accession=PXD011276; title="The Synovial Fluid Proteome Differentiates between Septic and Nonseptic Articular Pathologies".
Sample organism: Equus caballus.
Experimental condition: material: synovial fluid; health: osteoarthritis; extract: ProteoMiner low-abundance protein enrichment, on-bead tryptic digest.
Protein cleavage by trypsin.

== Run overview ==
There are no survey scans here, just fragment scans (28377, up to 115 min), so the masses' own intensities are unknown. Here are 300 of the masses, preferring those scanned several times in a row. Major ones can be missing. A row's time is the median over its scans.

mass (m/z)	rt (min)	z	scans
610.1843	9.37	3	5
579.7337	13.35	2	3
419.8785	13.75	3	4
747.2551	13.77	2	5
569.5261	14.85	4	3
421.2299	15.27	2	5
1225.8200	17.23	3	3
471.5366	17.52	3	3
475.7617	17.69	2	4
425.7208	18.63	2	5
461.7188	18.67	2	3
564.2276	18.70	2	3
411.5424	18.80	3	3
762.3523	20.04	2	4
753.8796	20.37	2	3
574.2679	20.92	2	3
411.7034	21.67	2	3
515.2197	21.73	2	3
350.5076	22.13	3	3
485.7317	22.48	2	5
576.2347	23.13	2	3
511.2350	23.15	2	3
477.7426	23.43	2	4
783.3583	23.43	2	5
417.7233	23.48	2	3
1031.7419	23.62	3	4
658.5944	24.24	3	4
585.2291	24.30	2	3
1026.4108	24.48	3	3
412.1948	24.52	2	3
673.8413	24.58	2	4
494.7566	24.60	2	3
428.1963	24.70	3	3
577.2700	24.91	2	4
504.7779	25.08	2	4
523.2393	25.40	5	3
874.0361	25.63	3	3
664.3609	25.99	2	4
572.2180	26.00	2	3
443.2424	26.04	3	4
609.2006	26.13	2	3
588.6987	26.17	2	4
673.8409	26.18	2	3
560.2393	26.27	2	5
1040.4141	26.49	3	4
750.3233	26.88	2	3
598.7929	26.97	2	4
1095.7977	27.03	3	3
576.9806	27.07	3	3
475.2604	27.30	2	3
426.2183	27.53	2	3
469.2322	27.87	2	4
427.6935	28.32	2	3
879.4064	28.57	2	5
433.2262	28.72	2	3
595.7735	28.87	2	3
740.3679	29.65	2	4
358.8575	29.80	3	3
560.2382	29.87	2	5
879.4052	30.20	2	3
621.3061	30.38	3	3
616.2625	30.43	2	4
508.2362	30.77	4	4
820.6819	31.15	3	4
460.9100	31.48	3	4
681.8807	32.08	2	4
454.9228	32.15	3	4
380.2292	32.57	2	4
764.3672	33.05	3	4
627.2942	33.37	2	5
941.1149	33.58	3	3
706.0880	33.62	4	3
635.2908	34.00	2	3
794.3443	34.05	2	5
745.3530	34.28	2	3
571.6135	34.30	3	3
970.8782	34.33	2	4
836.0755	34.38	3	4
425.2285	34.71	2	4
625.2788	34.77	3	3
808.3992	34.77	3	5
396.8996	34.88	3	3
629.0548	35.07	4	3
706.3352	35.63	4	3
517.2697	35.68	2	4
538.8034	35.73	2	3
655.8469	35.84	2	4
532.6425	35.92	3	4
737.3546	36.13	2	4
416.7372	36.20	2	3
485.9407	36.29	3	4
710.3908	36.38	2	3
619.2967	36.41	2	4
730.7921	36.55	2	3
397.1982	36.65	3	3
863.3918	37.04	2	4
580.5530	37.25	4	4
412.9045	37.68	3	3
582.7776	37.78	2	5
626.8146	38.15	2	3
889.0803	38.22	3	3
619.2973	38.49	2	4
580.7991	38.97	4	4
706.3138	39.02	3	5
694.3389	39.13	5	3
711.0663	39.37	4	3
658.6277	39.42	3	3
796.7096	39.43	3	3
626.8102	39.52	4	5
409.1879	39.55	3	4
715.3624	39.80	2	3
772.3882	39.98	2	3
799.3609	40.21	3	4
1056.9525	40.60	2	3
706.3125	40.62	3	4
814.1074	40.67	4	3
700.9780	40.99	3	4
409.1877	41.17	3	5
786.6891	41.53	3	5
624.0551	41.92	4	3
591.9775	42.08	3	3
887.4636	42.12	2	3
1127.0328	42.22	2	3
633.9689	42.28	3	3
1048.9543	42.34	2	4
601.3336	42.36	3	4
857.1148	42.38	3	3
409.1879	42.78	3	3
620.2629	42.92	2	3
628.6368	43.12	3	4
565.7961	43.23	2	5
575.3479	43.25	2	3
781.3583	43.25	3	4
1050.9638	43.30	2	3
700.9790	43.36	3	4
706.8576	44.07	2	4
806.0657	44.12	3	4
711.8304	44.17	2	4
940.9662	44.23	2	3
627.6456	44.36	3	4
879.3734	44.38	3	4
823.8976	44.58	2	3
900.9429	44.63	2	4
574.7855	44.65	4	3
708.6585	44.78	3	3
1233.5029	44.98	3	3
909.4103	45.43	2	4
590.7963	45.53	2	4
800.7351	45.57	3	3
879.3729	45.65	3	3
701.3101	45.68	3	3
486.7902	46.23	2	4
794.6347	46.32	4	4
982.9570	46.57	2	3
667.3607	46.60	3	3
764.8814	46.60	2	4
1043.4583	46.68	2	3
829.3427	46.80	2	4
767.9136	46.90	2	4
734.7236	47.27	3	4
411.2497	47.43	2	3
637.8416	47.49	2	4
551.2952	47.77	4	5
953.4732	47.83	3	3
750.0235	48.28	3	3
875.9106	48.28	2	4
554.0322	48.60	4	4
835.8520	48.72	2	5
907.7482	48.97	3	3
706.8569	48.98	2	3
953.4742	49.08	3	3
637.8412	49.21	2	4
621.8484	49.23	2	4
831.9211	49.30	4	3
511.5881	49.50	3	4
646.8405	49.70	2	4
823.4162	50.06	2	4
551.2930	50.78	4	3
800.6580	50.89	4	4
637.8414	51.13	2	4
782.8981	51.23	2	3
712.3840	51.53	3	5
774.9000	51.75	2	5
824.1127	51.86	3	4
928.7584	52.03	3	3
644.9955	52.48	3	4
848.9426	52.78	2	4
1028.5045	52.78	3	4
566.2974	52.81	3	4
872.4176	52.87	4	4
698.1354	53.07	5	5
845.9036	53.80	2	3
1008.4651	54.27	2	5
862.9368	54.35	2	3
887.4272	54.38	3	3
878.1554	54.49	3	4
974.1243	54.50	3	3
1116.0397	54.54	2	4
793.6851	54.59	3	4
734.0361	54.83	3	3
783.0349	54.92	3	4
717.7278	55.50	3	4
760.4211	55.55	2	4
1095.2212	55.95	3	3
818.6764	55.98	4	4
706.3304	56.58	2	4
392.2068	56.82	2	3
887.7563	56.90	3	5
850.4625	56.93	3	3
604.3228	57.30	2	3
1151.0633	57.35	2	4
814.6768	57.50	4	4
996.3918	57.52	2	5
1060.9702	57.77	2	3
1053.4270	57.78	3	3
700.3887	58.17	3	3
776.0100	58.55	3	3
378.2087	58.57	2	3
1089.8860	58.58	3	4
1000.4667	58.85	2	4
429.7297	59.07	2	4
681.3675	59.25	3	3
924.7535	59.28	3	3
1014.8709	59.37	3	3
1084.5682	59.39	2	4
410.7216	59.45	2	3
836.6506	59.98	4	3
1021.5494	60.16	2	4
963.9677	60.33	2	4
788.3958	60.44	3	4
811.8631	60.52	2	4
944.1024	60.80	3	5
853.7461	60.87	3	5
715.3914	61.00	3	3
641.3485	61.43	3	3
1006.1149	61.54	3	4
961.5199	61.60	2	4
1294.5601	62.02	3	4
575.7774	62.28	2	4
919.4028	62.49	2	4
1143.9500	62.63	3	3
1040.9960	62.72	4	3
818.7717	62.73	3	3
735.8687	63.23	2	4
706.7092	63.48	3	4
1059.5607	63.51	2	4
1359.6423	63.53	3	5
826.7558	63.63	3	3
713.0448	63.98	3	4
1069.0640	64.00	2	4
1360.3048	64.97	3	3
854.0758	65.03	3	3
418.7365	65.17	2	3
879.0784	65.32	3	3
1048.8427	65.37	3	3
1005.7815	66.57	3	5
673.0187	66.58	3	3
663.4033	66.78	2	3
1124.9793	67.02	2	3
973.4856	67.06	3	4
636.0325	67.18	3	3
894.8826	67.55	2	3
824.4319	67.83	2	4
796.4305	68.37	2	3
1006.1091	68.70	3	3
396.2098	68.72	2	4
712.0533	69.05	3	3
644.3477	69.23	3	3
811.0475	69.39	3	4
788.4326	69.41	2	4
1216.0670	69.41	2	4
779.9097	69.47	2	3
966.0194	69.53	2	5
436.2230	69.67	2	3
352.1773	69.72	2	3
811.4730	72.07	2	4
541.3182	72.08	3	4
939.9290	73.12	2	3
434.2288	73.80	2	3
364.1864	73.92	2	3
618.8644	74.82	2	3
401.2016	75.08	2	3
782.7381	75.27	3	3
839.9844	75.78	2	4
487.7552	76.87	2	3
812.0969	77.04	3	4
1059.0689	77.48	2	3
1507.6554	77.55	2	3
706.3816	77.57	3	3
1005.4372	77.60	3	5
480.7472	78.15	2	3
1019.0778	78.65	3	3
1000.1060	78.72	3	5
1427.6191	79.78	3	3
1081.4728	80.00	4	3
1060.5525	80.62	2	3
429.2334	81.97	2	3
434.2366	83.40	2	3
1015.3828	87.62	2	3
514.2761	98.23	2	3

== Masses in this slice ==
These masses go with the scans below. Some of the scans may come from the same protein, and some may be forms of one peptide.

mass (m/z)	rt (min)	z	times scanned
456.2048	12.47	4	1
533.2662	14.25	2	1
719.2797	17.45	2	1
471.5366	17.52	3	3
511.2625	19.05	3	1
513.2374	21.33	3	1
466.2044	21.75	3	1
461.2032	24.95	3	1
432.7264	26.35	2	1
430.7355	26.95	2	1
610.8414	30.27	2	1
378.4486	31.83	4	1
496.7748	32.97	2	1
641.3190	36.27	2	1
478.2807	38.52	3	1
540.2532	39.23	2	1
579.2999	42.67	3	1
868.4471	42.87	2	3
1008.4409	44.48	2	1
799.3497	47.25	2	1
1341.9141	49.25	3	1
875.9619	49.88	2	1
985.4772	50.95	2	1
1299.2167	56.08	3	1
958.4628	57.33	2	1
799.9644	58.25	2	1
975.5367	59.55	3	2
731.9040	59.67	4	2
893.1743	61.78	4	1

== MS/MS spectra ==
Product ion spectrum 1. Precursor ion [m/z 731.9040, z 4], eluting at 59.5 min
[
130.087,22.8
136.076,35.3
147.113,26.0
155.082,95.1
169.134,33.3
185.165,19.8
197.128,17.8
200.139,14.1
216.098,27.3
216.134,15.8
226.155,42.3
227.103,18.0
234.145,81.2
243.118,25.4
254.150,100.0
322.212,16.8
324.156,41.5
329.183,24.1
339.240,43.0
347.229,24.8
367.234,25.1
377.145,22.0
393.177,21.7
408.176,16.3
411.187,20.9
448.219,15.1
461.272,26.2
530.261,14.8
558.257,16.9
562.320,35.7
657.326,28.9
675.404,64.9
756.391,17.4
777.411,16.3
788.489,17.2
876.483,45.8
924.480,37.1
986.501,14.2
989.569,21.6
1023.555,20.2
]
Top hit: GPVLPPESFVVLYRPNQDQILTNISK
Match probability: 99%
Next best: n/a
From: Procollagen C-endopeptidase enhancer (PCOLCE, F6WZ69)
Identified fragments: 254.15: b3 | 155.08: b2 | 234.15: y2 | 675.40: y6 | 339.24: a4 | 226.16: a3 | 324.16: int. PPE | 924.48: b9 | 562.32: y5 | 136.08: immonium Y | 169.13: int. PV-28 | 657.33: int. PPESFV | 216.10: int. TN | 461.27: y4 | 147.11: y1 | 367.23: b4 | 347.23: y3 | 329.18: int. LTN | 130.09: y1-17 | 411.19: int. PPES | 1023.56: b10 | 227.10: int. PE | 197.13: int. PV | 788.49: y7 | 558.26: int. PPESF | 777.41: b8 | 216.13: y2-18

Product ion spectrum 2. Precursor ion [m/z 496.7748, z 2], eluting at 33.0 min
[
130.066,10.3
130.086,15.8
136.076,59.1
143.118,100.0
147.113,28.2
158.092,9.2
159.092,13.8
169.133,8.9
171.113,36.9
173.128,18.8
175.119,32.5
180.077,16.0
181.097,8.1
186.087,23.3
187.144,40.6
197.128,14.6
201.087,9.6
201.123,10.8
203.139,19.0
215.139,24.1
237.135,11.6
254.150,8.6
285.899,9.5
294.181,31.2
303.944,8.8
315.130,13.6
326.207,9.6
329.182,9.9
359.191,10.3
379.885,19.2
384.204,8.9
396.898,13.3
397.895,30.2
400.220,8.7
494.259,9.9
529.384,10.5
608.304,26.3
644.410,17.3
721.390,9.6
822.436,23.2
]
Top hit: AVTINAEFK
Match probability: 99%
Next best: n/a
From: Cartilage intermediate layer protein (CILP, F7C2J3)
Identified fragments: 143.12: a2 | 171.11: b2 | 294.18: y2 | 147.11: y1 | 608.30: y5 | 822.44: y7 | 130.09: y1-17 | 315.13: int. NAE | 329.18: int. TIN | 494.26: y4 | 721.39: y6 | 400.22: int. TINA | 254.15: b3-18

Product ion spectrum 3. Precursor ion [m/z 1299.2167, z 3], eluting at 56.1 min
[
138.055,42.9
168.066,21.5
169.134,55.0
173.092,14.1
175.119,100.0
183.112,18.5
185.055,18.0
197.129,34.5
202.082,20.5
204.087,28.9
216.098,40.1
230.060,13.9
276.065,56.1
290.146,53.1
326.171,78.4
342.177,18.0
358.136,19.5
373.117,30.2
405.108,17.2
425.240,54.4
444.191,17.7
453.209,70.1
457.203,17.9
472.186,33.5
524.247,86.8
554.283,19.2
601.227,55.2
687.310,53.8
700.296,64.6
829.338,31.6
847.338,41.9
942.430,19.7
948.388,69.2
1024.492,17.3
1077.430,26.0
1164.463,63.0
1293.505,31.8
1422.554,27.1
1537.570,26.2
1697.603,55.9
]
Top hit: C[Carbamidomethyl]DPVEVELDNQVVTASQSNIC[Carbamidomethyl]DEESETC[Carbamidomethyl]YAYDR
Match probability: 99%
Next best: n/a
From: Joining chain of multimeric IgA and IgM (A0A9L0RV55)
Identified fragments: 175.12: y1 | 524.25: y4 | 326.17: int. PVE | 453.21: y3 | 948.39: y7 | 700.30: b6 | 1164.46: y9 | 276.07: b2 | 1697.60: y13 | 601.23: b5 | 169.13: int. PV-28 | 425.24: int. PVEV | 687.31: y5 | 290.15: y2 | 847.34: y6 | 216.10: int. SQ | 197.13: int. PV | 472.19: b4 | 1293.51: y10 | 829.34: b7 | 373.12: b3 | 1422.55: y11 | 1537.57: y12 | 1077.43: y8 | 202.08: int. SN | 942.43: b8 | 358.14: int. DNQ | 554.28: int. PVEVE | 342.18: int. NQV | 457.20: int. DNQV | 444.19: a4 | 405.11: int. C[Carbamidomethyl]DE | 173.09: int. TA

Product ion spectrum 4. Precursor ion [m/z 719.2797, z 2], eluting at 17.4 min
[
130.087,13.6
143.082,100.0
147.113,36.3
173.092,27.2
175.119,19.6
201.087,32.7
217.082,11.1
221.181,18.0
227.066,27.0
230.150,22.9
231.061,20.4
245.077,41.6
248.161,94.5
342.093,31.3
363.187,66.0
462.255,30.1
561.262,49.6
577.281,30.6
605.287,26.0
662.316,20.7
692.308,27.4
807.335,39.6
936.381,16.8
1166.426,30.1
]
Top hit: AAEDDEDDDVDTK
Match probability: 99%
Next best: n/a
From: Prothymosin alpha (A0A9L0RBN8)
Identified fragments: 143.08: b2 | 248.16: y2 | 363.19: y3 | 245.08: int. ED | 807.34: y7 | 147.11: y1 | 201.09: int. AE | 577.28: y5 | 462.26: y4 | 1166.43: y10 | 692.31: y6 | 173.09: int. AE-28 | 227.07: int. ED-18 | 230.15: y2-18 | 231.06: int. DD | 936.38: y8 | 130.09: y1-17 | 217.08: int. DT

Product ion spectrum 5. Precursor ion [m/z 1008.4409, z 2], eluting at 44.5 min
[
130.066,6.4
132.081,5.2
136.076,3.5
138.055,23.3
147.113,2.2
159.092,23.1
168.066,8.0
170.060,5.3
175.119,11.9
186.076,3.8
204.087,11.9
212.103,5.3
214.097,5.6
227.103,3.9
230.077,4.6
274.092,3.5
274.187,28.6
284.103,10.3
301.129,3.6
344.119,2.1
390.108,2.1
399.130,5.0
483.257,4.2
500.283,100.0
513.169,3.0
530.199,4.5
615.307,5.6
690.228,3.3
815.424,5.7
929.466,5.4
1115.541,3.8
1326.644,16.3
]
Top hit: WNDNC[Carbamidomethyl]PNWNTVDPEVR
Match probability: 99%
Next best: n/a
From: Calpain-2 catalytic subunit (CAPN2, F6PGW8)
Identified fragments: 500.28: y4 | 274.19: y2 | 159.09: immonium W | 1326.64: y11 | 175.12: y1 | 284.10: b2-17 | 815.42: y7 | 615.31: y5 | 929.47: y8 | 212.10: int. PN | 399.13: b3-17 | 230.08: int. ND | 530.20: b4 | 483.26: y4-17 | 227.10: int. PE | 1115.54: y9 | 301.13: b2 | 690.23: b5 | 513.17: b4-17 | 390.11: int. DNC[Carbamidomethyl] | 344.12: int. NDN

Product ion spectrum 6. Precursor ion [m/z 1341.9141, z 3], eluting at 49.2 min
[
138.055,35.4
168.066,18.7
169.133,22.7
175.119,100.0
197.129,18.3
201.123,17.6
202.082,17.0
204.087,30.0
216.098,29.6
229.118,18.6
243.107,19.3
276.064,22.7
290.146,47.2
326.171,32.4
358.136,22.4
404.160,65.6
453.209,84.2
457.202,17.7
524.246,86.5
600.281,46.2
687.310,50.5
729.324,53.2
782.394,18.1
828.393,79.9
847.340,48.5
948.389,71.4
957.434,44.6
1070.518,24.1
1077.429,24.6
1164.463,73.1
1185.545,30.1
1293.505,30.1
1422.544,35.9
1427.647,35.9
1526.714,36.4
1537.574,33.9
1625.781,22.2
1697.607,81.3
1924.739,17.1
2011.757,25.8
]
Relative to scan 3, the neutral mass is about 128.09 Da heavier. Shared peaks include that scan's y6, y7, y8, y9, y10, y11, y12 and y13. Shifted by that mass: scan 3's b2 to 404.16 (b3 here), b4 to 600.28 (b5 here), b5 to 729.32 (b6 here), b6 to 828.39 (b7 here), b7 to 957.43 (b8 here).
Top hit: KC[Carbamidomethyl]DPVEVELDNQVVTASQSNIC[Carbamidomethyl]DEESETC[Carbamidomethyl]YAYDR
Match probability: 99%
Next best: n/a
From: Joining chain of multimeric IgA and IgM (A0A9L0RV55)
Identified fragments: 175.12: y1 | 524.25: y4 | 453.21: y3 | 1697.61: y13 | 828.39: b7 | 1164.46: y9 | 948.39: y7 | 404.16: b3 | 729.32: b6 | 687.31: y5 | 847.34: y6 | 290.15: y2 | 600.28: b5 | 957.43: b8 | 1526.71: b13 | 1427.65: b12 | 1422.54: y11 | 1537.57: y12 | 326.17: int. PVE | 1293.51: y10 | 1185.55: b10 | 216.10: int. SQ | 2011.76: y16 | 1077.43: y8 | 1070.52: b9 | 276.06: int. C[Carbamidomethyl]D | 169.13: int. PV-28 | 358.14: int. DNQ | 1625.78: b14 | 243.11: int. NQ | 229.12: int. VE | 197.13: int. PV | 457.20: int. DNQV | 201.12: int. VT | 1924.74: y15 | 202.08: int. SN

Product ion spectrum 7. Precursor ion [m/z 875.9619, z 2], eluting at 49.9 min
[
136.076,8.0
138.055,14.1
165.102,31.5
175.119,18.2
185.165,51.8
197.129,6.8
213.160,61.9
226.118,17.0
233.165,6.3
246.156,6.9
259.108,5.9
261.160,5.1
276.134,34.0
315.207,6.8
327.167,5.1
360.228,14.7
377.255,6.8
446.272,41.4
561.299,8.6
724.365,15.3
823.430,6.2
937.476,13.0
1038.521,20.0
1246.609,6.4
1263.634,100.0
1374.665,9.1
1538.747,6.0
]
Top hit: VLFQPQTNVYDSLAR
Match probability: 99%
Next best: n/a
From: SEC24 homolog D, COPII coat complex component (SEC24D, A0A5F5PRG7)
Identified fragments: 1263.63: y11 | 213.16: b2 | 185.17: a2 | 446.27: y4 | 276.13: int. FQ | 1038.52: y9 | 175.12: y1 | 226.12: int. QP | 724.37: y6 | 360.23: b3 | 937.48: y8 | 1374.67: b12-18 | 561.30: y5 | 136.08: immonium Y | 246.16: y2 | 1246.61: y11-17 | 233.17: int. LF-28 | 823.43: y7 | 1538.75: y13 | 261.16: int. LF | 327.17: int. PQT

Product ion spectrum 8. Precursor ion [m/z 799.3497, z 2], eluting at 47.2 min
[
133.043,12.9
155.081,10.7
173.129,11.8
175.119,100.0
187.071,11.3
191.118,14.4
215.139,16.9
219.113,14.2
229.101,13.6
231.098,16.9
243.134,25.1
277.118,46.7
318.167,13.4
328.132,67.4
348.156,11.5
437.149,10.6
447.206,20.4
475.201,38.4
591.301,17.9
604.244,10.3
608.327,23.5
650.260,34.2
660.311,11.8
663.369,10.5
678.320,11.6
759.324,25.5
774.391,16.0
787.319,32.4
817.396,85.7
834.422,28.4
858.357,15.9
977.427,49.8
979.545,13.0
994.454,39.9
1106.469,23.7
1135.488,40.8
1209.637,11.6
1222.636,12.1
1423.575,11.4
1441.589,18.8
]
Top hit: C[Pyro-carbamidomethyl]LAFEC[Carbamidomethyl]PENYRR
Match probability: 70%
Next best: another sequence or form - 30%
From: Fibulin-1 (FBLN1, A0A3Q2GXX5), if the peptide is right
Identified fragments: 175.12: y1 | 817.40: y6-17 | 328.13: b3 | 977.43: y7-17 | 277.12: int. FE | 994.45: y7 | 475.20: b4 | 834.42: y6 | 1106.47: y8-17 | 608.33: y4 | 447.21: a4 | 591.30: y4-17 | 191.12: int. AF-28 | 219.11: int. AF | 229.10: a2 | 133.04: immonium C(cam) | 660.31: int. PENYR | 348.16: int. AFE | 1423.58: b11 | 437.15: int. FEC[Carbamidomethyl] | 604.24: b5

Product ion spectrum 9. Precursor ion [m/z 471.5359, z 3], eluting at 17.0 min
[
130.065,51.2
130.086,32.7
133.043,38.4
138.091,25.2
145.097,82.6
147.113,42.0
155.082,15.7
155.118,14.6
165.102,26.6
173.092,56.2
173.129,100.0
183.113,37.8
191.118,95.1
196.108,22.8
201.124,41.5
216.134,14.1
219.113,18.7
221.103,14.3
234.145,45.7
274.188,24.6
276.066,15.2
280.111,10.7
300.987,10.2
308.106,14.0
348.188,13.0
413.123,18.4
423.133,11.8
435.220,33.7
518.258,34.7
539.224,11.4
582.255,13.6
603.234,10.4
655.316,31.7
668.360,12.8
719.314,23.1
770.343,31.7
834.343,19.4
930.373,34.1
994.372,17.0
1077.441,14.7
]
Top hit: VTAFC[Carbamidomethyl]DHM[Oxidation]SNSK
Match probability: 99%
Next best: n/a
From: Adiponectin B (ADIB, A0A3B0ITF5)
Identified fragments: 173.13: a2 | 234.15: y2 | 147.11: y1 | 201.12: b2 | 133.04: immonium C(cam) | 183.11: b2-18 | 518.26: y5-64 | 930.37: y8-64 | 435.22: y4 | 130.09: y1-17 | 655.32: y6-64 | 770.34: y7-64 | 719.31: y6 | 834.34: y7 | 413.12: int. C[Carbamidomethyl]DH | 994.37: y8 | 1077.44: y9-64 | 216.13: y2-18 | 582.26: y5 | 348.19: y3 | 423.13: int. FC[Carbamidomethyl]D

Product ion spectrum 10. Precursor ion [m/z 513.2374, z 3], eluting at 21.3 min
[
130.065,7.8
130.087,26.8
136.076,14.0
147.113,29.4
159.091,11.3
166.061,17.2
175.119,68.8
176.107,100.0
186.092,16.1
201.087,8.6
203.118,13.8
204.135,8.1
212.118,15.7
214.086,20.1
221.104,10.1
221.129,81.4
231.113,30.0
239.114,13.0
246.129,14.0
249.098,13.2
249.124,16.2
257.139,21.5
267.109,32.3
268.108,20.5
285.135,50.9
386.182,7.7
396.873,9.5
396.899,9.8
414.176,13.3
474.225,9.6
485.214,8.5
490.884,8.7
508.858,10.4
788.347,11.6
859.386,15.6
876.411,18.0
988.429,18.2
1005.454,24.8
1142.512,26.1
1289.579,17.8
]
Top hit: FTFHEAANEC[Carbamidomethyl]RR
Match probability: 99%
Next best: n/a
From: Aggrecan core protein (ACAN, F7C3C6)
Identified fragments: 221.13: a2 | 175.12: y1 | 285.14: int. FH | 267.11: int. HE | 231.11: b2-18 | 1142.51: y9 | 1005.45: y8 | 257.14: int. FH-28 | 988.43: y8-17 | 876.41: y7 | 1289.58: y10 | 249.12: b2 | 859.39: y7-17 | 246.13: y3^2+ | 414.18: int. FHE | 249.10: int. HE-18 | 239.11: int. HE-28 | 788.35: y6-17 | 474.23: y3-17 | 201.09: int. EA | 485.21: int. FHEA | 386.18: int. TFH

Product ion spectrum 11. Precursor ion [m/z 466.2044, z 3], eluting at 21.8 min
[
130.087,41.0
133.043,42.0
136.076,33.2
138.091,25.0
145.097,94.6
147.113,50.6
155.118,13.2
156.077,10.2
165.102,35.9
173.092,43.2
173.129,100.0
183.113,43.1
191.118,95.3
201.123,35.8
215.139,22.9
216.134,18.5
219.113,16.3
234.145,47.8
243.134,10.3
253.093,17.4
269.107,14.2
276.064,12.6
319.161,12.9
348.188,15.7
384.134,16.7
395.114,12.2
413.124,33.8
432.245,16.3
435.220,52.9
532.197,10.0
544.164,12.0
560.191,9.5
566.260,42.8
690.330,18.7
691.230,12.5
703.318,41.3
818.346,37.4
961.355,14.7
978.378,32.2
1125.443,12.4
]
Compared with scan 9, this peptide measures about 15.99 Da lighter. Shared peaks include that scan's b2, y1, y2, y3 and y4. Shifted by that mass: that scan's y5 to 566.26, y6 to 703.32, y7 to 818.35, y8 to 978.38.
Top hit: VTAFC[Carbamidomethyl]DHMSNSK
Match probability: 99%
Next best: n/a
From: Adiponectin B (ADIB, A0A3B0ITF5)
Identified fragments: 173.13: a2 | 191.12: int. AF-28 | 145.10: int. TA-28 | 435.22: y4 | 147.11: y1 | 234.15: y2 | 173.09: int. TA | 183.11: b2-18 | 566.26: y5 | 133.04: immonium C(cam) | 703.32: y6 | 130.09: y1-17 | 818.35: y7 | 201.12: b2 | 413.12: int. C[Carbamidomethyl]DH | 978.38: y8 | 216.13: y2-18 | 253.09: int. DH | 384.13: int. DHM | 219.11: int. AF | 348.19: y3 | 961.36: y8-17 | 269.11: int. HM | 276.06: int. C[Carbamidomethyl]D | 1125.44: y9 | 544.16: int. C[Carbamidomethyl]DHM | 560.19: int. FC[Carbamidomethyl]DH

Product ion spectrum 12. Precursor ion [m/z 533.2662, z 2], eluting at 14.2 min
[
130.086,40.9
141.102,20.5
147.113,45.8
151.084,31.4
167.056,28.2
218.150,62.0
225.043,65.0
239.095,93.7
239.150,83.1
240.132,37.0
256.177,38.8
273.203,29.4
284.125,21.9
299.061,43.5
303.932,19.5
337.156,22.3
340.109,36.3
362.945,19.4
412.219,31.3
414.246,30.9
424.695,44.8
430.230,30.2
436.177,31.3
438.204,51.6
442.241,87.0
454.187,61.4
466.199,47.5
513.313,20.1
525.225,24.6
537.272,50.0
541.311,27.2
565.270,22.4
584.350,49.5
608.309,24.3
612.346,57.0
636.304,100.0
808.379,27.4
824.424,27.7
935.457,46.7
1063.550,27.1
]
Top hit: VRGEVAPDAK plus an aluminium ion in place of three protons (+23.958 Da), site not determined
Match probability: 90%
Next best: n/a
From: Galectin (A0A9L0RP68)
Identified fragments: 442.24: b4 | 239.15: b2-17 | 218.15: y2 | 454.19: y4 | 612.35: b6 | 584.35: a6 | 147.11: y1 | 424.70: b8^2+ | 130.09: y1-17 | 256.18: b2 | 340.11: y3-17 | 436.18: y4-18 | 414.25: a4 | 541.31: b5 | 525.23: y5 | 513.31: a5

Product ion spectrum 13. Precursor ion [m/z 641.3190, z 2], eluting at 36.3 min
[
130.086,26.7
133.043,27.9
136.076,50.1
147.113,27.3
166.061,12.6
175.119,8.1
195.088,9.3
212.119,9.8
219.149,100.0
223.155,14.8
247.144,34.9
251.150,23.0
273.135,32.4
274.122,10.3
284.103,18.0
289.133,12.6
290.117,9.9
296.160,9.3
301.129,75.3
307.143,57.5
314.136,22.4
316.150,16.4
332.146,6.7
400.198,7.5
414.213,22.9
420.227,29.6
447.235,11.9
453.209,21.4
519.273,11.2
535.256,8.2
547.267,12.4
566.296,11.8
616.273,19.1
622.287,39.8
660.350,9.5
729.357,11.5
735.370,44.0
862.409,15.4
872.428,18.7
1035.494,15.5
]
Top hit: FVYHLSDLC[Carbamidomethyl]K
Match probability: 99%
Next best: n/a
From: Joining chain of multimeric IgA and IgM (A0A9L0RV55)
Identified fragments: 219.15: a2 | 301.13: int. YH | 307.14: y2 | 136.08: immonium Y | 735.37: y6 | 622.29: y5 | 247.14: b2 | 273.14: int. YH-28 | 420.23: y3 | 133.04: immonium C(cam) | 147.11: y1 | 130.09: y1-17 | 251.15: int. HL | 414.21: int. YHL | 453.21: int. HLSD | 872.43: y7 | 316.15: int. LSD | 1035.49: y8 | 862.41: b7 | 223.16: int. HL-28 | 289.13: y2-18 | 547.27: b4 | 519.27: a4 | 274.12: int. LC[Carbamidomethyl] | 290.12: y2-17 | 660.35: b5 | 535.26: y4 | 400.20: int. VYH

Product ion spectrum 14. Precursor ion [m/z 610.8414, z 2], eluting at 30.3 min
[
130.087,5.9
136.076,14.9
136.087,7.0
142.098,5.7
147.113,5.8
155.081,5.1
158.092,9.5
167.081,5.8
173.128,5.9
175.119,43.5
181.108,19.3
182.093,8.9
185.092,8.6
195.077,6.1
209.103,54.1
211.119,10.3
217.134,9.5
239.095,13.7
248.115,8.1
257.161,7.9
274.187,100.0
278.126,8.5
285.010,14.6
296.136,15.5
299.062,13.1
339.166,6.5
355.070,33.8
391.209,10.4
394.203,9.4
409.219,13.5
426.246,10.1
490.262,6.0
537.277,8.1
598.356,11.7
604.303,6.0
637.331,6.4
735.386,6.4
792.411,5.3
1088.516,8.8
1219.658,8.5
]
Top hit: ARYEINSLVR
Match probability: 90%
Next best: n/a
From: Aggrecan core protein (ACAN, F7C3C6)
Identified fragments: 274.19: y2 | 175.12: y1 | 136.08: immonium Y | 391.21: b3 | 211.12: b2-17 | 158.09: y1-17 | 257.16: y2-17

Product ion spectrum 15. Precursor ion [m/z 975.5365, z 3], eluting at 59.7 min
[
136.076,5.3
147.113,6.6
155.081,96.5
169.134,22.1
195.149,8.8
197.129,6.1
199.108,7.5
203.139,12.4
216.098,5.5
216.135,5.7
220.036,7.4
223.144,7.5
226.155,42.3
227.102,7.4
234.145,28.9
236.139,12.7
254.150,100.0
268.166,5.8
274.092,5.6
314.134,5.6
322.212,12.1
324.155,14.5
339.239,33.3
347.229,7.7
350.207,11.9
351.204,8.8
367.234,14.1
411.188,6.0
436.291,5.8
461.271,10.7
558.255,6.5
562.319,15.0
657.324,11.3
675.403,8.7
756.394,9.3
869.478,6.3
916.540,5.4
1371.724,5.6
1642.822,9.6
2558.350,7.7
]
The same neutral mass as scan 1, in a different charge state and at about the same time. Recurring here: that scan's b3, b4, y1, y2, y3, y4, y5 and y6.
Top hit: GPVLPPESFVVLYRPNQDQILTNISK
Match probability: 90%
Next best: n/a
From: Procollagen C-endopeptidase enhancer (PCOLCE, F6WZ69)
Identified fragments: 254.15: b3 | 155.08: b2 | 226.16: a3 | 339.24: a4 | 234.15: y2 | 169.13: int. PV-28 | 562.32: y5 | 324.16: int. PPE | 367.23: b4 | 236.14: b3-18 | 657.32: int. PPESFV | 461.27: y4 | 675.40: y6 | 2558.35: y22 | 347.23: y3 | 199.11: int. PE-28 | 227.10: int. PE | 147.11: y1 | 558.26: int. PPESF | 197.13: int. PV | 411.19: int. PPES | 216.14: y2-18 | 314.13: int. PES | 216.10: int. TN | 916.54: y8 | 136.08: immonium Y

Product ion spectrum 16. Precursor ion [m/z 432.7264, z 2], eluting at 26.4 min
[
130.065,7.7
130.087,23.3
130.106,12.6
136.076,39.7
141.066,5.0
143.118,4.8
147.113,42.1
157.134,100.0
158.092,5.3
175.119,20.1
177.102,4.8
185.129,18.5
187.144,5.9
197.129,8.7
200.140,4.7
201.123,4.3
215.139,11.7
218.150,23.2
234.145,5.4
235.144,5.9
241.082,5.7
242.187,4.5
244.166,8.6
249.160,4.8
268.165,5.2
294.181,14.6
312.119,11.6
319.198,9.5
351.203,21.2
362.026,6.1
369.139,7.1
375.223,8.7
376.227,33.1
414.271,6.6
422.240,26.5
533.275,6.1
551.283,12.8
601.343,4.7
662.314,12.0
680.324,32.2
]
Top hit: ALEEAGFK
Match probability: 98%
Next best: n/a
From: Calpain-2 catalytic subunit (CAPN2, F6PGW8)
Identified fragments: 157.13: a2 | 147.11: y1 | 680.32: y6 | 422.24: y4 | 130.09: y1-17 | 351.20: y3 | 185.13: b2 | 294.18: y2 | 551.28: y5 | 662.31: y6-18 | 533.28: y5-18

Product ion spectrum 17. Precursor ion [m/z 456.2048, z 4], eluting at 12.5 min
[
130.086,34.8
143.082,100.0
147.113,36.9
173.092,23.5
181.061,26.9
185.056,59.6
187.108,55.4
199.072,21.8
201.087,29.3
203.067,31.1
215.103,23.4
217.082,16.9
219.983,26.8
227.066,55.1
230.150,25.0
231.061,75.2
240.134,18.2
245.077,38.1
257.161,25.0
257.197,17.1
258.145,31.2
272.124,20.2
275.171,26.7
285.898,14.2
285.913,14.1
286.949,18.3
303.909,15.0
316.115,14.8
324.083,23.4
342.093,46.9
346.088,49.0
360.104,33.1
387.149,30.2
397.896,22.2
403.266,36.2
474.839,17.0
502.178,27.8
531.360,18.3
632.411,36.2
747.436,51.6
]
Compared with scan 4, the neutral mass is about 384.25 Da heavier. Recurring here: that scan's b2 and y1. Moved by the same mass: that scan's y2 to 632.41 (y5 here), y3 to 747.44 (y6 here).
Top hit: AAEDDEDDDVDTKKQK
Match probability: 99%
Next best: n/a
From: Prothymosin alpha (A0A9L0RBN8)
Identified fragments: 143.08: b2 | 747.44: y6 | 346.09: int. DDD | 342.09: int. EDD-18 | 147.11: y1 | 632.41: y5 | 403.27: y3 | 130.09: y1-17 | 360.10: int. EDD | 258.15: y2-17 | 387.15: b4 | 502.18: b5 | 275.17: y2 | 257.16: y2-18 | 272.12: b3 | 531.36: y4 | 316.12: int. AED

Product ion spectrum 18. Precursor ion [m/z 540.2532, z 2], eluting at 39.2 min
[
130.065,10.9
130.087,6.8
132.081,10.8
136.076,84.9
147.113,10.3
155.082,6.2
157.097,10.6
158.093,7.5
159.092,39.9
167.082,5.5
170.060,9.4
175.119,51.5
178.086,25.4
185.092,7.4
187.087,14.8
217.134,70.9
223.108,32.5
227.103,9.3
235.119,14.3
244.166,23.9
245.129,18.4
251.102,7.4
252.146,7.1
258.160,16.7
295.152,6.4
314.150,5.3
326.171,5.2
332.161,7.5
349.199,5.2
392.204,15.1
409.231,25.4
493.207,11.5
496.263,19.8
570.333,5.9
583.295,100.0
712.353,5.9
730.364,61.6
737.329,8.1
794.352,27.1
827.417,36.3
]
Top hit: VWGPFC[Carbamidomethyl]GEK
Match probability: 90%
Next best: n/a
From: Complement C1s subcomponent (MASP1, A0A3Q2HA46)
Identified fragments: 159.09: immonium W | 794.35: y7 | 258.16: a2 | 493.21: y4 | 147.11: y1 | 737.33: y6 | 130.09: y1-17

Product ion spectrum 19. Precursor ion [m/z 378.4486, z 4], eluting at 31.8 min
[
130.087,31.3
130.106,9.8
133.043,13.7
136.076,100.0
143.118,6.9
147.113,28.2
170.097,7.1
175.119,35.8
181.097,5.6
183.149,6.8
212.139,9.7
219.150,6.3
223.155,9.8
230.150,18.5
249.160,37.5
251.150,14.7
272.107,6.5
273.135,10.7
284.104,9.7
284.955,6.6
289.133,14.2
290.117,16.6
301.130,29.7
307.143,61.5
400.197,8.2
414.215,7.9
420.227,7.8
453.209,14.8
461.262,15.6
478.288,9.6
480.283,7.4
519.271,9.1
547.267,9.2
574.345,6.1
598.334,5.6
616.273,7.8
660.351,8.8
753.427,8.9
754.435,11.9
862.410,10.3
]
Relative to scan 13, the neutral mass is about 229.14 Da heavier. The peaks in common include scan 13's y1, y2 and y3.
Top hit: TKFVYHLSDLC[Carbamidomethyl]K
Match probability: 90%
Next best: n/a
From: Joining chain of multimeric IgA and IgM (A0A9L0RV55)
Identified fragments: 136.08: immonium Y | 307.14: y2 | 130.09: y1-17 | 301.13: int. YH | 147.11: y1 | 230.15: b2 | 290.12: y2-17 | 453.21: int. HLSD | 251.15: int. HL | 289.13: y2-18 | 133.04: immonium C(cam) | 273.14: int. YH-28 | 223.16: int. HL-28 | 212.14: b2-18 | 547.27: int. FVYH | 400.20: int. VYH | 414.22: int. YHL | 420.23: y3

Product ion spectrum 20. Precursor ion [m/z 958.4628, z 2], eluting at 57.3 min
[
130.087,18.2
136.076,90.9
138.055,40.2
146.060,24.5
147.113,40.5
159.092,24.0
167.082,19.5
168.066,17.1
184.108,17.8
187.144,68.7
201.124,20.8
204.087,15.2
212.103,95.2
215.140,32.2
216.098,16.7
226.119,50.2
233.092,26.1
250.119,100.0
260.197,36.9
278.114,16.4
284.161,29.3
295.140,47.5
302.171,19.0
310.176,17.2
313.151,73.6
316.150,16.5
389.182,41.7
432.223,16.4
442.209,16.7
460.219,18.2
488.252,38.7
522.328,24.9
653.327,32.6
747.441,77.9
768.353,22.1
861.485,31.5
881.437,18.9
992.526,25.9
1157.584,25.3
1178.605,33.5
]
Top hit: NYPNTFWMNPQYVIK at M+1
Match probability: 80%
Next best: NYPN[Deamidated]TFWMNPQYVIK - 15%
The 1 Da shift has two readings: isotope or deamidation.
From: Calpain-2 catalytic subunit (CAPN2, F6PGW8)
Identified fragments (best match): 250.12: a2 | 212.10: int. PN | 136.08: immonium Y | 747.44: y6 | 313.15: int. PNT | 226.12: int. PQ | 295.14: int. PNT-18 | 389.18: int. PQY | 147.11: y1 | 488.25: y8-17^2+ | 260.20: y2 | 1178.61: y9 | 861.49: y7 | 992.53: y8 | 522.33: y4 | 159.09: immonium W | 460.22: int. PNTF | 130.09: y1-17 | 184.11: int. PN-28 | 216.10: int. NT | 278.11: b2

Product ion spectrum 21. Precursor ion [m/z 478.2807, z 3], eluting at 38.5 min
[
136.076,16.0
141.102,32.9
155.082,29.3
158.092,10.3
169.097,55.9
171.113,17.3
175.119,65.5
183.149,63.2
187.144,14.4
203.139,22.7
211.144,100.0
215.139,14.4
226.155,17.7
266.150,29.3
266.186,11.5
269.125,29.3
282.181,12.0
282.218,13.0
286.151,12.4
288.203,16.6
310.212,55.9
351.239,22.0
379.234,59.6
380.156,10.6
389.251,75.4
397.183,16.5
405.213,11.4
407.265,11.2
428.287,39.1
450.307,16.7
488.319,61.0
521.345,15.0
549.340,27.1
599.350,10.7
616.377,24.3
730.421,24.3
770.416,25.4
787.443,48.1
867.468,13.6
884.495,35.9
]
Top hit: PAPLVAPGNQVTLR
Match probability: 99%
Next best: n/a
From: Procollagen C-endopeptidase enhancer (PCOLCE, F6WZ69)
Identified fragments: 211.14: int. PL | 389.25: y3 | 175.12: y1 | 183.15: int. PL-28 | 488.32: y4 | 379.23: b4 | 169.10: b2 | 310.21: int. PLV | 787.44: y7 | 884.50: y8 | 141.10: a2 | 269.13: int. PGN | 155.08: int. PG | 266.15: b3 | 549.34: b6 | 770.42: y7-17 | 616.38: y5 | 730.42: y6 | 351.24: a4 | 171.11: int. VA | 288.20: y2 | 397.18: int. PGNQ | 521.35: a6 | 215.14: int. TL | 187.14: int. TL-28 | 867.47: y8-17 | 282.18: int. APL | 599.35: y5-17 | 158.09: y1-17

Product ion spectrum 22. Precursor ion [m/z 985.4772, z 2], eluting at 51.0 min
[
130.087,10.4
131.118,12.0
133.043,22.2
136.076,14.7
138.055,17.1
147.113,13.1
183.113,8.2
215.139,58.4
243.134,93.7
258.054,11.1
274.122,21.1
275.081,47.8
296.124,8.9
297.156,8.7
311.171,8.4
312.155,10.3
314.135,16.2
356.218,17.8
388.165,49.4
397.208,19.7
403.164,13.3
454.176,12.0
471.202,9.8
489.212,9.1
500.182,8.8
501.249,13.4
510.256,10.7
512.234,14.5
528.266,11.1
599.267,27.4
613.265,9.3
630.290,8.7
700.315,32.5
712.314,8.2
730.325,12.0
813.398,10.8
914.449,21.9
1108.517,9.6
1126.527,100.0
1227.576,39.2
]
Top hit: LEIC[Carbamidomethyl]NLTPDTLTSDSYK
Match probability: 99%
Next best: n/a
From: Calpain-2 catalytic subunit (CAPN2, F6PGW8)
Identified fragments: 1126.53: y10 | 243.13: b2 | 215.14: a2 | 388.17: int. IC[Carbamidomethyl]N | 275.08: int. C[Carbamidomethyl]N | 1227.58: y11 | 700.32: y6 | 599.27: y5 | 133.04: immonium C(cam) | 914.45: y8 | 274.12: int. IC[Carbamidomethyl] | 397.21: y3 | 356.22: b3 | 314.14: int. TPD | 136.08: immonium Y | 512.23: y4 | 501.25: int. IC[Carbamidomethyl]NL | 403.16: int. EIC[Carbamidomethyl] | 147.11: y1 | 528.27: int. PDTLT | 813.40: y7 | 130.09: y1-17 | 1108.52: y10-18 | 613.27: b5-17 | 489.21: int. C[Carbamidomethyl]NLT | 296.12: int. TPD-18 | 630.29: b5

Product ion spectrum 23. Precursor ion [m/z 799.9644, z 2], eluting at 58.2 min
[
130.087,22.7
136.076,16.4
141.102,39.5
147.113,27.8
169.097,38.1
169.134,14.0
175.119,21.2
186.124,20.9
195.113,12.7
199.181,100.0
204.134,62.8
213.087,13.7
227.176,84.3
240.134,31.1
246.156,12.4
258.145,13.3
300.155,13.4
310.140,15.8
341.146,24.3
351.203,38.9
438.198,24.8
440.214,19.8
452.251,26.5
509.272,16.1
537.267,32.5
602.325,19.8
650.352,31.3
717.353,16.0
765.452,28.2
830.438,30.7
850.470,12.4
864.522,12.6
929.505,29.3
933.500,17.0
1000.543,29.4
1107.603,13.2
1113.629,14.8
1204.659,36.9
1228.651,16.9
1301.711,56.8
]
Top hit: IIAPPDQVISLTFGK
Match probability: 99%
Next best: n/a
From: Procollagen C-endopeptidase enhancer (PCOLCE, F6WZ69)
Identified fragments: 199.18: a2 | 227.18: b2 | 204.13: y2 | 1301.71: y12 | 141.10: int. AP-28 | 351.20: y3 | 169.10: int. AP | 1204.66: y11 | 537.27: int. PPDQV | 650.35: int. PPDQVI | 765.45: y7 | 147.11: y1 | 452.25: y4 | 438.20: int. PPDQ | 341.15: int. PDQ | 130.09: y1-17 | 186.12: y2-18 | 440.21: int. PDQV | 310.14: int. PPD | 213.09: int. PD | 1107.60: y10 | 195.11: int. PP | 864.52: y8

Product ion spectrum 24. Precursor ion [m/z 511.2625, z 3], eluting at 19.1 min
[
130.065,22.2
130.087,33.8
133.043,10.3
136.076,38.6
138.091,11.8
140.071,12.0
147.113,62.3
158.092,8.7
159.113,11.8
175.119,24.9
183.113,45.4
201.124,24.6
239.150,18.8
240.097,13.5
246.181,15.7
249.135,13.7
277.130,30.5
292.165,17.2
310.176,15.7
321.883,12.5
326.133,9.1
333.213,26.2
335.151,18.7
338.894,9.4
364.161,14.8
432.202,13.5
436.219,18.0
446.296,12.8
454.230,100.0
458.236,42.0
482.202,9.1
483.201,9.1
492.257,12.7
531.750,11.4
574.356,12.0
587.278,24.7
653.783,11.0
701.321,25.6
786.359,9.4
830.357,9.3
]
Top hit: VRSDENEQQLSVK
Match probability: 99%
Next best: n/a
From: Complement C1s subcomponent (MASP1, A0A3Q2HA46)
Identified fragments: 147.11: y1 | 458.24: b4 | 130.09: y1-17 | 333.21: y3 | 701.32: b6 | 587.28: b5 | 239.15: b2-17 | 246.18: y2 | 446.30: y4 | 574.36: y5 | 830.36: b7

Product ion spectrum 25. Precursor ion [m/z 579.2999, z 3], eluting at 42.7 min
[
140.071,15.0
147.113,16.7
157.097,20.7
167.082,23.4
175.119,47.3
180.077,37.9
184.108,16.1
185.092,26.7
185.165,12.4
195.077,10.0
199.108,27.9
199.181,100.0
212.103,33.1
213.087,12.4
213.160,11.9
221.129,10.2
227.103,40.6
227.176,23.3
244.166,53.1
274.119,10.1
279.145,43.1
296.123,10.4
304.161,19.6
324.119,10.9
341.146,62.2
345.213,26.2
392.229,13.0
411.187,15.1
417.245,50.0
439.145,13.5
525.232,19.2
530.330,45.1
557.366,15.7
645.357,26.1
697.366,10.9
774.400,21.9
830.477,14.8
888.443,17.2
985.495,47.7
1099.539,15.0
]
Top hit: IIPSPENPNEDILER
Match probability: 99%
Next best: n/a
From: Joining chain of multimeric IgA and IgM (A0A9L0RV55)
Identified fragments: 199.18: a2 | 341.15: int. PEN | 417.25: y3 | 985.50: y8 | 175.12: y1 | 530.33: y4 | 645.36: y5 | 227.18: b2 | 774.40: y6 | 304.16: y2 | 525.23: int. PSPEN | 888.44: y7 | 411.19: int. PSPE | 1099.54: y9

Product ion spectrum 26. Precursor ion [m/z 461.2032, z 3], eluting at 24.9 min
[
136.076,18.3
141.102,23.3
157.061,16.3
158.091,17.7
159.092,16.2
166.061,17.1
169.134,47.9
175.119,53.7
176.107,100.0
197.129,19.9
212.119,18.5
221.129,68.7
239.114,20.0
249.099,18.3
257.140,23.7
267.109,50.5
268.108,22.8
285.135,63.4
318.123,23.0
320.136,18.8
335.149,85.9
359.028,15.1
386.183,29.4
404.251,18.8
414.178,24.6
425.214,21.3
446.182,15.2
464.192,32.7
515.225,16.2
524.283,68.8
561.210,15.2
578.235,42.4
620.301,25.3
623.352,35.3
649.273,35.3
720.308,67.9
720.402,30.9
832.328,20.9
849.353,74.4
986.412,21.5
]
Compared with scan 10, this peptide measures about 156.10 Da lighter. Recurring here: that scan's y1. Shifted by that mass: that scan's y7 to 720.31 (y6 here), y8 to 849.35 (y7 here), y9 to 986.41 (y8 here).
Top hit: FTFHEAANEC[Carbamidomethyl]R
Match probability: 99%
Next best: n/a
From: Aggrecan core protein (ACAN, F7C3C6)
Identified fragments: 335.15: y2 | 849.35: y7 | 221.13: a2 | 720.31: y6 | 285.14: int. FH | 175.12: y1 | 267.11: int. HE | 578.24: y4 | 649.27: y5 | 464.19: y3 | 386.18: int. TFH | 414.18: int. FHE | 257.14: int. FH-28 | 318.12: y2-17 | 986.41: y8 | 832.33: y7-17 | 239.11: int. HE-28 | 249.10: int. HE-18 | 158.09: y1-17 | 515.23: b9-18^2+ | 446.18: y3-18 | 561.21: y4-17

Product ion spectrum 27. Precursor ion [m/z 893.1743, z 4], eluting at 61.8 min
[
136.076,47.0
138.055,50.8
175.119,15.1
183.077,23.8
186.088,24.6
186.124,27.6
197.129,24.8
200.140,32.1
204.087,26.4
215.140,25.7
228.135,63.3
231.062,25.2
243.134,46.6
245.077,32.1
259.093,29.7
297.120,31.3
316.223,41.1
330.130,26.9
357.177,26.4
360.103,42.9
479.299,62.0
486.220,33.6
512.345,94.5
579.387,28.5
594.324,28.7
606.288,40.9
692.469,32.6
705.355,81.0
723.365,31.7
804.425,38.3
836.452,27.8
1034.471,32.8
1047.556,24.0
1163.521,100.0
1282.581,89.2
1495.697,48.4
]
Top hit: KADYQVVDDEIEANLEEINVSEDDIEDGFKK
Match probability: 90%
Next best: n/a
From: Calpain-2 catalytic subunit (CAPN2, F6PGW8)
Identified fragments: 1163.52: b10 | 1282.58: y11 | 705.36: b6 | 228.14: int. QV | 479.30: y4 | 1495.70: y13 | 136.08: immonium Y | 243.13: int. EI | 360.10: int. DDE | 606.29: b5 | 804.43: b7 | 486.22: int. NLEE | 1034.47: b9 | 200.14: b2 | 245.08: int. DE | 723.37: y6 | 259.09: int. EE | 594.32: y5 | 836.45: y7 | 330.13: int. VDD | 357.18: int. NLE | 215.14: int. EI-28 | 231.06: int. DD | 186.09: int. AN

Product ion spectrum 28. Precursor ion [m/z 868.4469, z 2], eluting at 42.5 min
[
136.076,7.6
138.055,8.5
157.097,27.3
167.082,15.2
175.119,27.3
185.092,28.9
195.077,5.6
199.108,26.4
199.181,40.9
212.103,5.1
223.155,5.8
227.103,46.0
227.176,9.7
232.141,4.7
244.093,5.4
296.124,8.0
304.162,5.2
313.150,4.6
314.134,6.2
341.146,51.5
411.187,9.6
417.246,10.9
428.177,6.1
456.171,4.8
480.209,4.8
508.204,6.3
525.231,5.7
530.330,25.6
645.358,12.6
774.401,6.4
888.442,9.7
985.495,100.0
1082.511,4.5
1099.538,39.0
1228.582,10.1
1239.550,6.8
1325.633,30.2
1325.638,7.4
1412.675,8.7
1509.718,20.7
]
Same neutral mass as scan 25, at another charge and at about the same time. Recurring here: that scan's y2, y3, y4, y5, y6, y7, y8 and y9.
Top hit: IIPSPENPNEDILER
Match probability: 99%
Next best: n/a
From: Joining chain of multimeric IgA and IgM (A0A9L0RV55)
Identified fragments: 985.50: y8 | 341.15: int. PEN | 227.10: int. PE | 199.18: a2 | 1099.54: y9 | 1325.63: y11 | 185.09: int. PS | 175.12: y1 | 157.10: int. PS-28 | 199.11: int. PE-28 | 530.33: y4 | 1509.72: y13 | 167.08: int. PS-18 | 645.36: y5 | 417.25: y3 | 1228.58: y10 | 888.44: y7 | 227.18: b2 | 411.19: int. PSPE | 1412.68: y12 | 296.12: int. SPE-18 | 774.40: y6 | 314.13: int. SPE | 428.18: int. SPEN | 525.23: int. PSPEN | 244.09: int. EN | 304.16: y2 | 212.10: int. NP | 456.17: int. PNED | 1082.51: y9-17

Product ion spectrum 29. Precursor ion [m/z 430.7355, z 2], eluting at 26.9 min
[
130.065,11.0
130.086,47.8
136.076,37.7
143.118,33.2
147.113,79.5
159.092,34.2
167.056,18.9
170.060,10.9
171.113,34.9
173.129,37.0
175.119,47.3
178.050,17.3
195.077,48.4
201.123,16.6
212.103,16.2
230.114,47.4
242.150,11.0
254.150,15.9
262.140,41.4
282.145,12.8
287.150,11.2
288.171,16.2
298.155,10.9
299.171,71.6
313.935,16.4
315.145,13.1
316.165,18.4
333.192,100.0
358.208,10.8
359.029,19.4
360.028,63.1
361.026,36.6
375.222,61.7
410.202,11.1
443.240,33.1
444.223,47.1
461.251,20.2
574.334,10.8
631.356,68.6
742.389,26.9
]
Top hit: TQGIQWK
Match probability: 99%
Next best: n/a
From: Calpain-2 catalytic subunit (CAPN2, F6PGW8)
Identified fragments: 333.19: y2 | 147.11: y1 | 299.17: int. QGI | 631.36: y5 | 130.09: y1-17 | 230.11: b2 | 444.22: y3-17 | 171.11: int. GI | 159.09: immonium W | 143.12: int. GI-28 | 443.24: y3-18 | 742.39: y6-17 | 461.25: y3 | 316.17: y2-17 | 212.10: b2-18 | 315.15: int. QW | 287.15: int. QW-28 | 242.15: int. IQ | 574.33: y4

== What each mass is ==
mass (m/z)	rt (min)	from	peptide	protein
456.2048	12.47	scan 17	AAEDDEDDDVDTKKQK	Prothymosin alpha (A0A9L0RBN8)
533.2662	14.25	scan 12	VRGEVAPDAK, carrying an aluminium ion in place of three protons (+23.958 Da) at an undetermined site	Galectin (A0A9L0RP68)
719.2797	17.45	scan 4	AAEDDEDDDVDTK	Prothymosin alpha (A0A9L0RBN8)
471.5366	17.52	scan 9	VTAFC[Carbamidomethyl]DHM[Oxidation]SNSK	ADIB
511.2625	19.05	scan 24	VRSDENEQQLSVK	MASP1
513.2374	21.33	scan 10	FTFHEAANEC[Carbamidomethyl]RR	ACAN
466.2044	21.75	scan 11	VTAFC[Carbamidomethyl]DHMSNSK	ADIB
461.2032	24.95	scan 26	FTFHEAANEC[Carbamidomethyl]R	ACAN
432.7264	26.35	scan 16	ALEEAGFK	CAPN2
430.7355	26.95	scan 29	TQGIQWK	CAPN2
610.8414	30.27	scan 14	ARYEINSLVR	ACAN
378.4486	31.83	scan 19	TKFVYHLSDLC[Carbamidomethyl]K	Joining chain of multimeric IgA and IgM (A0A9L0RV55)
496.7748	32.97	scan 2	AVTINAEFK	CILP
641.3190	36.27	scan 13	FVYHLSDLC[Carbamidomethyl]K	Joining chain of multimeric IgA and IgM (A0A9L0RV55)
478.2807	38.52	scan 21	PAPLVAPGNQVTLR	PCOLCE
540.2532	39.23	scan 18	VWGPFC[Carbamidomethyl]GEK	MASP1
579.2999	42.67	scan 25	IIPSPENPNEDILER	Joining chain of multimeric IgA and IgM (A0A9L0RV55)
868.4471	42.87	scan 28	IIPSPENPNEDILER	Joining chain of multimeric IgA and IgM (A0A9L0RV55)
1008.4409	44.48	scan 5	WNDNC[Carbamidomethyl]PNWNTVDPEVR	CAPN2
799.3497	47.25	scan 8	C[Pyro-carbamidomethyl]LAFEC[Carbamidomethyl]PENYRR (uncertain)	FBLN1, if the peptide is right
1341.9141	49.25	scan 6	KC[Carbamidomethyl]DPVEVELDNQVVTASQSNIC[Carbamidomethyl]DEESETC[Carbamidomethyl]YAYDR	Joining chain of multimeric IgA and IgM (A0A9L0RV55)
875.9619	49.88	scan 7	VLFQPQTNVYDSLAR	SEC24D
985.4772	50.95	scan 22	LEIC[Carbamidomethyl]NLTPDTLTSDSYK	CAPN2
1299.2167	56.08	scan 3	C[Carbamidomethyl]DPVEVELDNQVVTASQSNIC[Carbamidomethyl]DEESETC[Carbamidomethyl]YAYDR	Joining chain of multimeric IgA and IgM (A0A9L0RV55)
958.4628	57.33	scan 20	NYPNTFWMNPQYVIK at M+1 (uncertain)	CAPN2
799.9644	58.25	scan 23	IIAPPDQVISLTFGK	PCOLCE
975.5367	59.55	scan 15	GPVLPPESFVVLYRPNQDQILTNISK	PCOLCE
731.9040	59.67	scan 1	GPVLPPESFVVLYRPNQDQILTNISK	PCOLCE
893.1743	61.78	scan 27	KADYQVVDDEIEANLEEINVSEDDIEDGFKK	CAPN2

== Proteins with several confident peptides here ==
- Scans 1, 15, 21 and 23: 3 peptides of Procollagen C-endopeptidase enhancer (PCOLCE, F6WZ69). These scans cover residues 153-166, 226-240 and 466-491 of its 495 residues.
- Scans 3, 6, 13, 19, 25 and 28: 5 peptides of Joining chain of multimeric IgA and IgM (A0A9L0RV55). These scans cover residues 238-252 and 275-320 of its 351 residues.
- Scans 4 and 17: 2 peptides of Prothymosin alpha (A0A9L0RBN8). These scans cover residues 210-225 of its 230 residues.
- Scans 5, 16, 20, 22, 27 and 29: 6 peptides of Calpain-2 catalytic subunit (CAPN2, F6PGW8). These scans cover residues 70-76, 297-312, 338-354, 376-390, 506-536 and 630-637 of its 722 residues.
- Scans 10, 14 and 26: 3 peptides of Aggrecan core protein (ACAN, F7C3C6). These scans cover residues 264-275 and 2599-2608 of its 2665 residues.
- Scans 18 and 24: 2 peptides of Complement C1s subcomponent (MASP1, A0A3Q2HA46). These scans cover residues 255-263 and 524-536 of its 699 residues.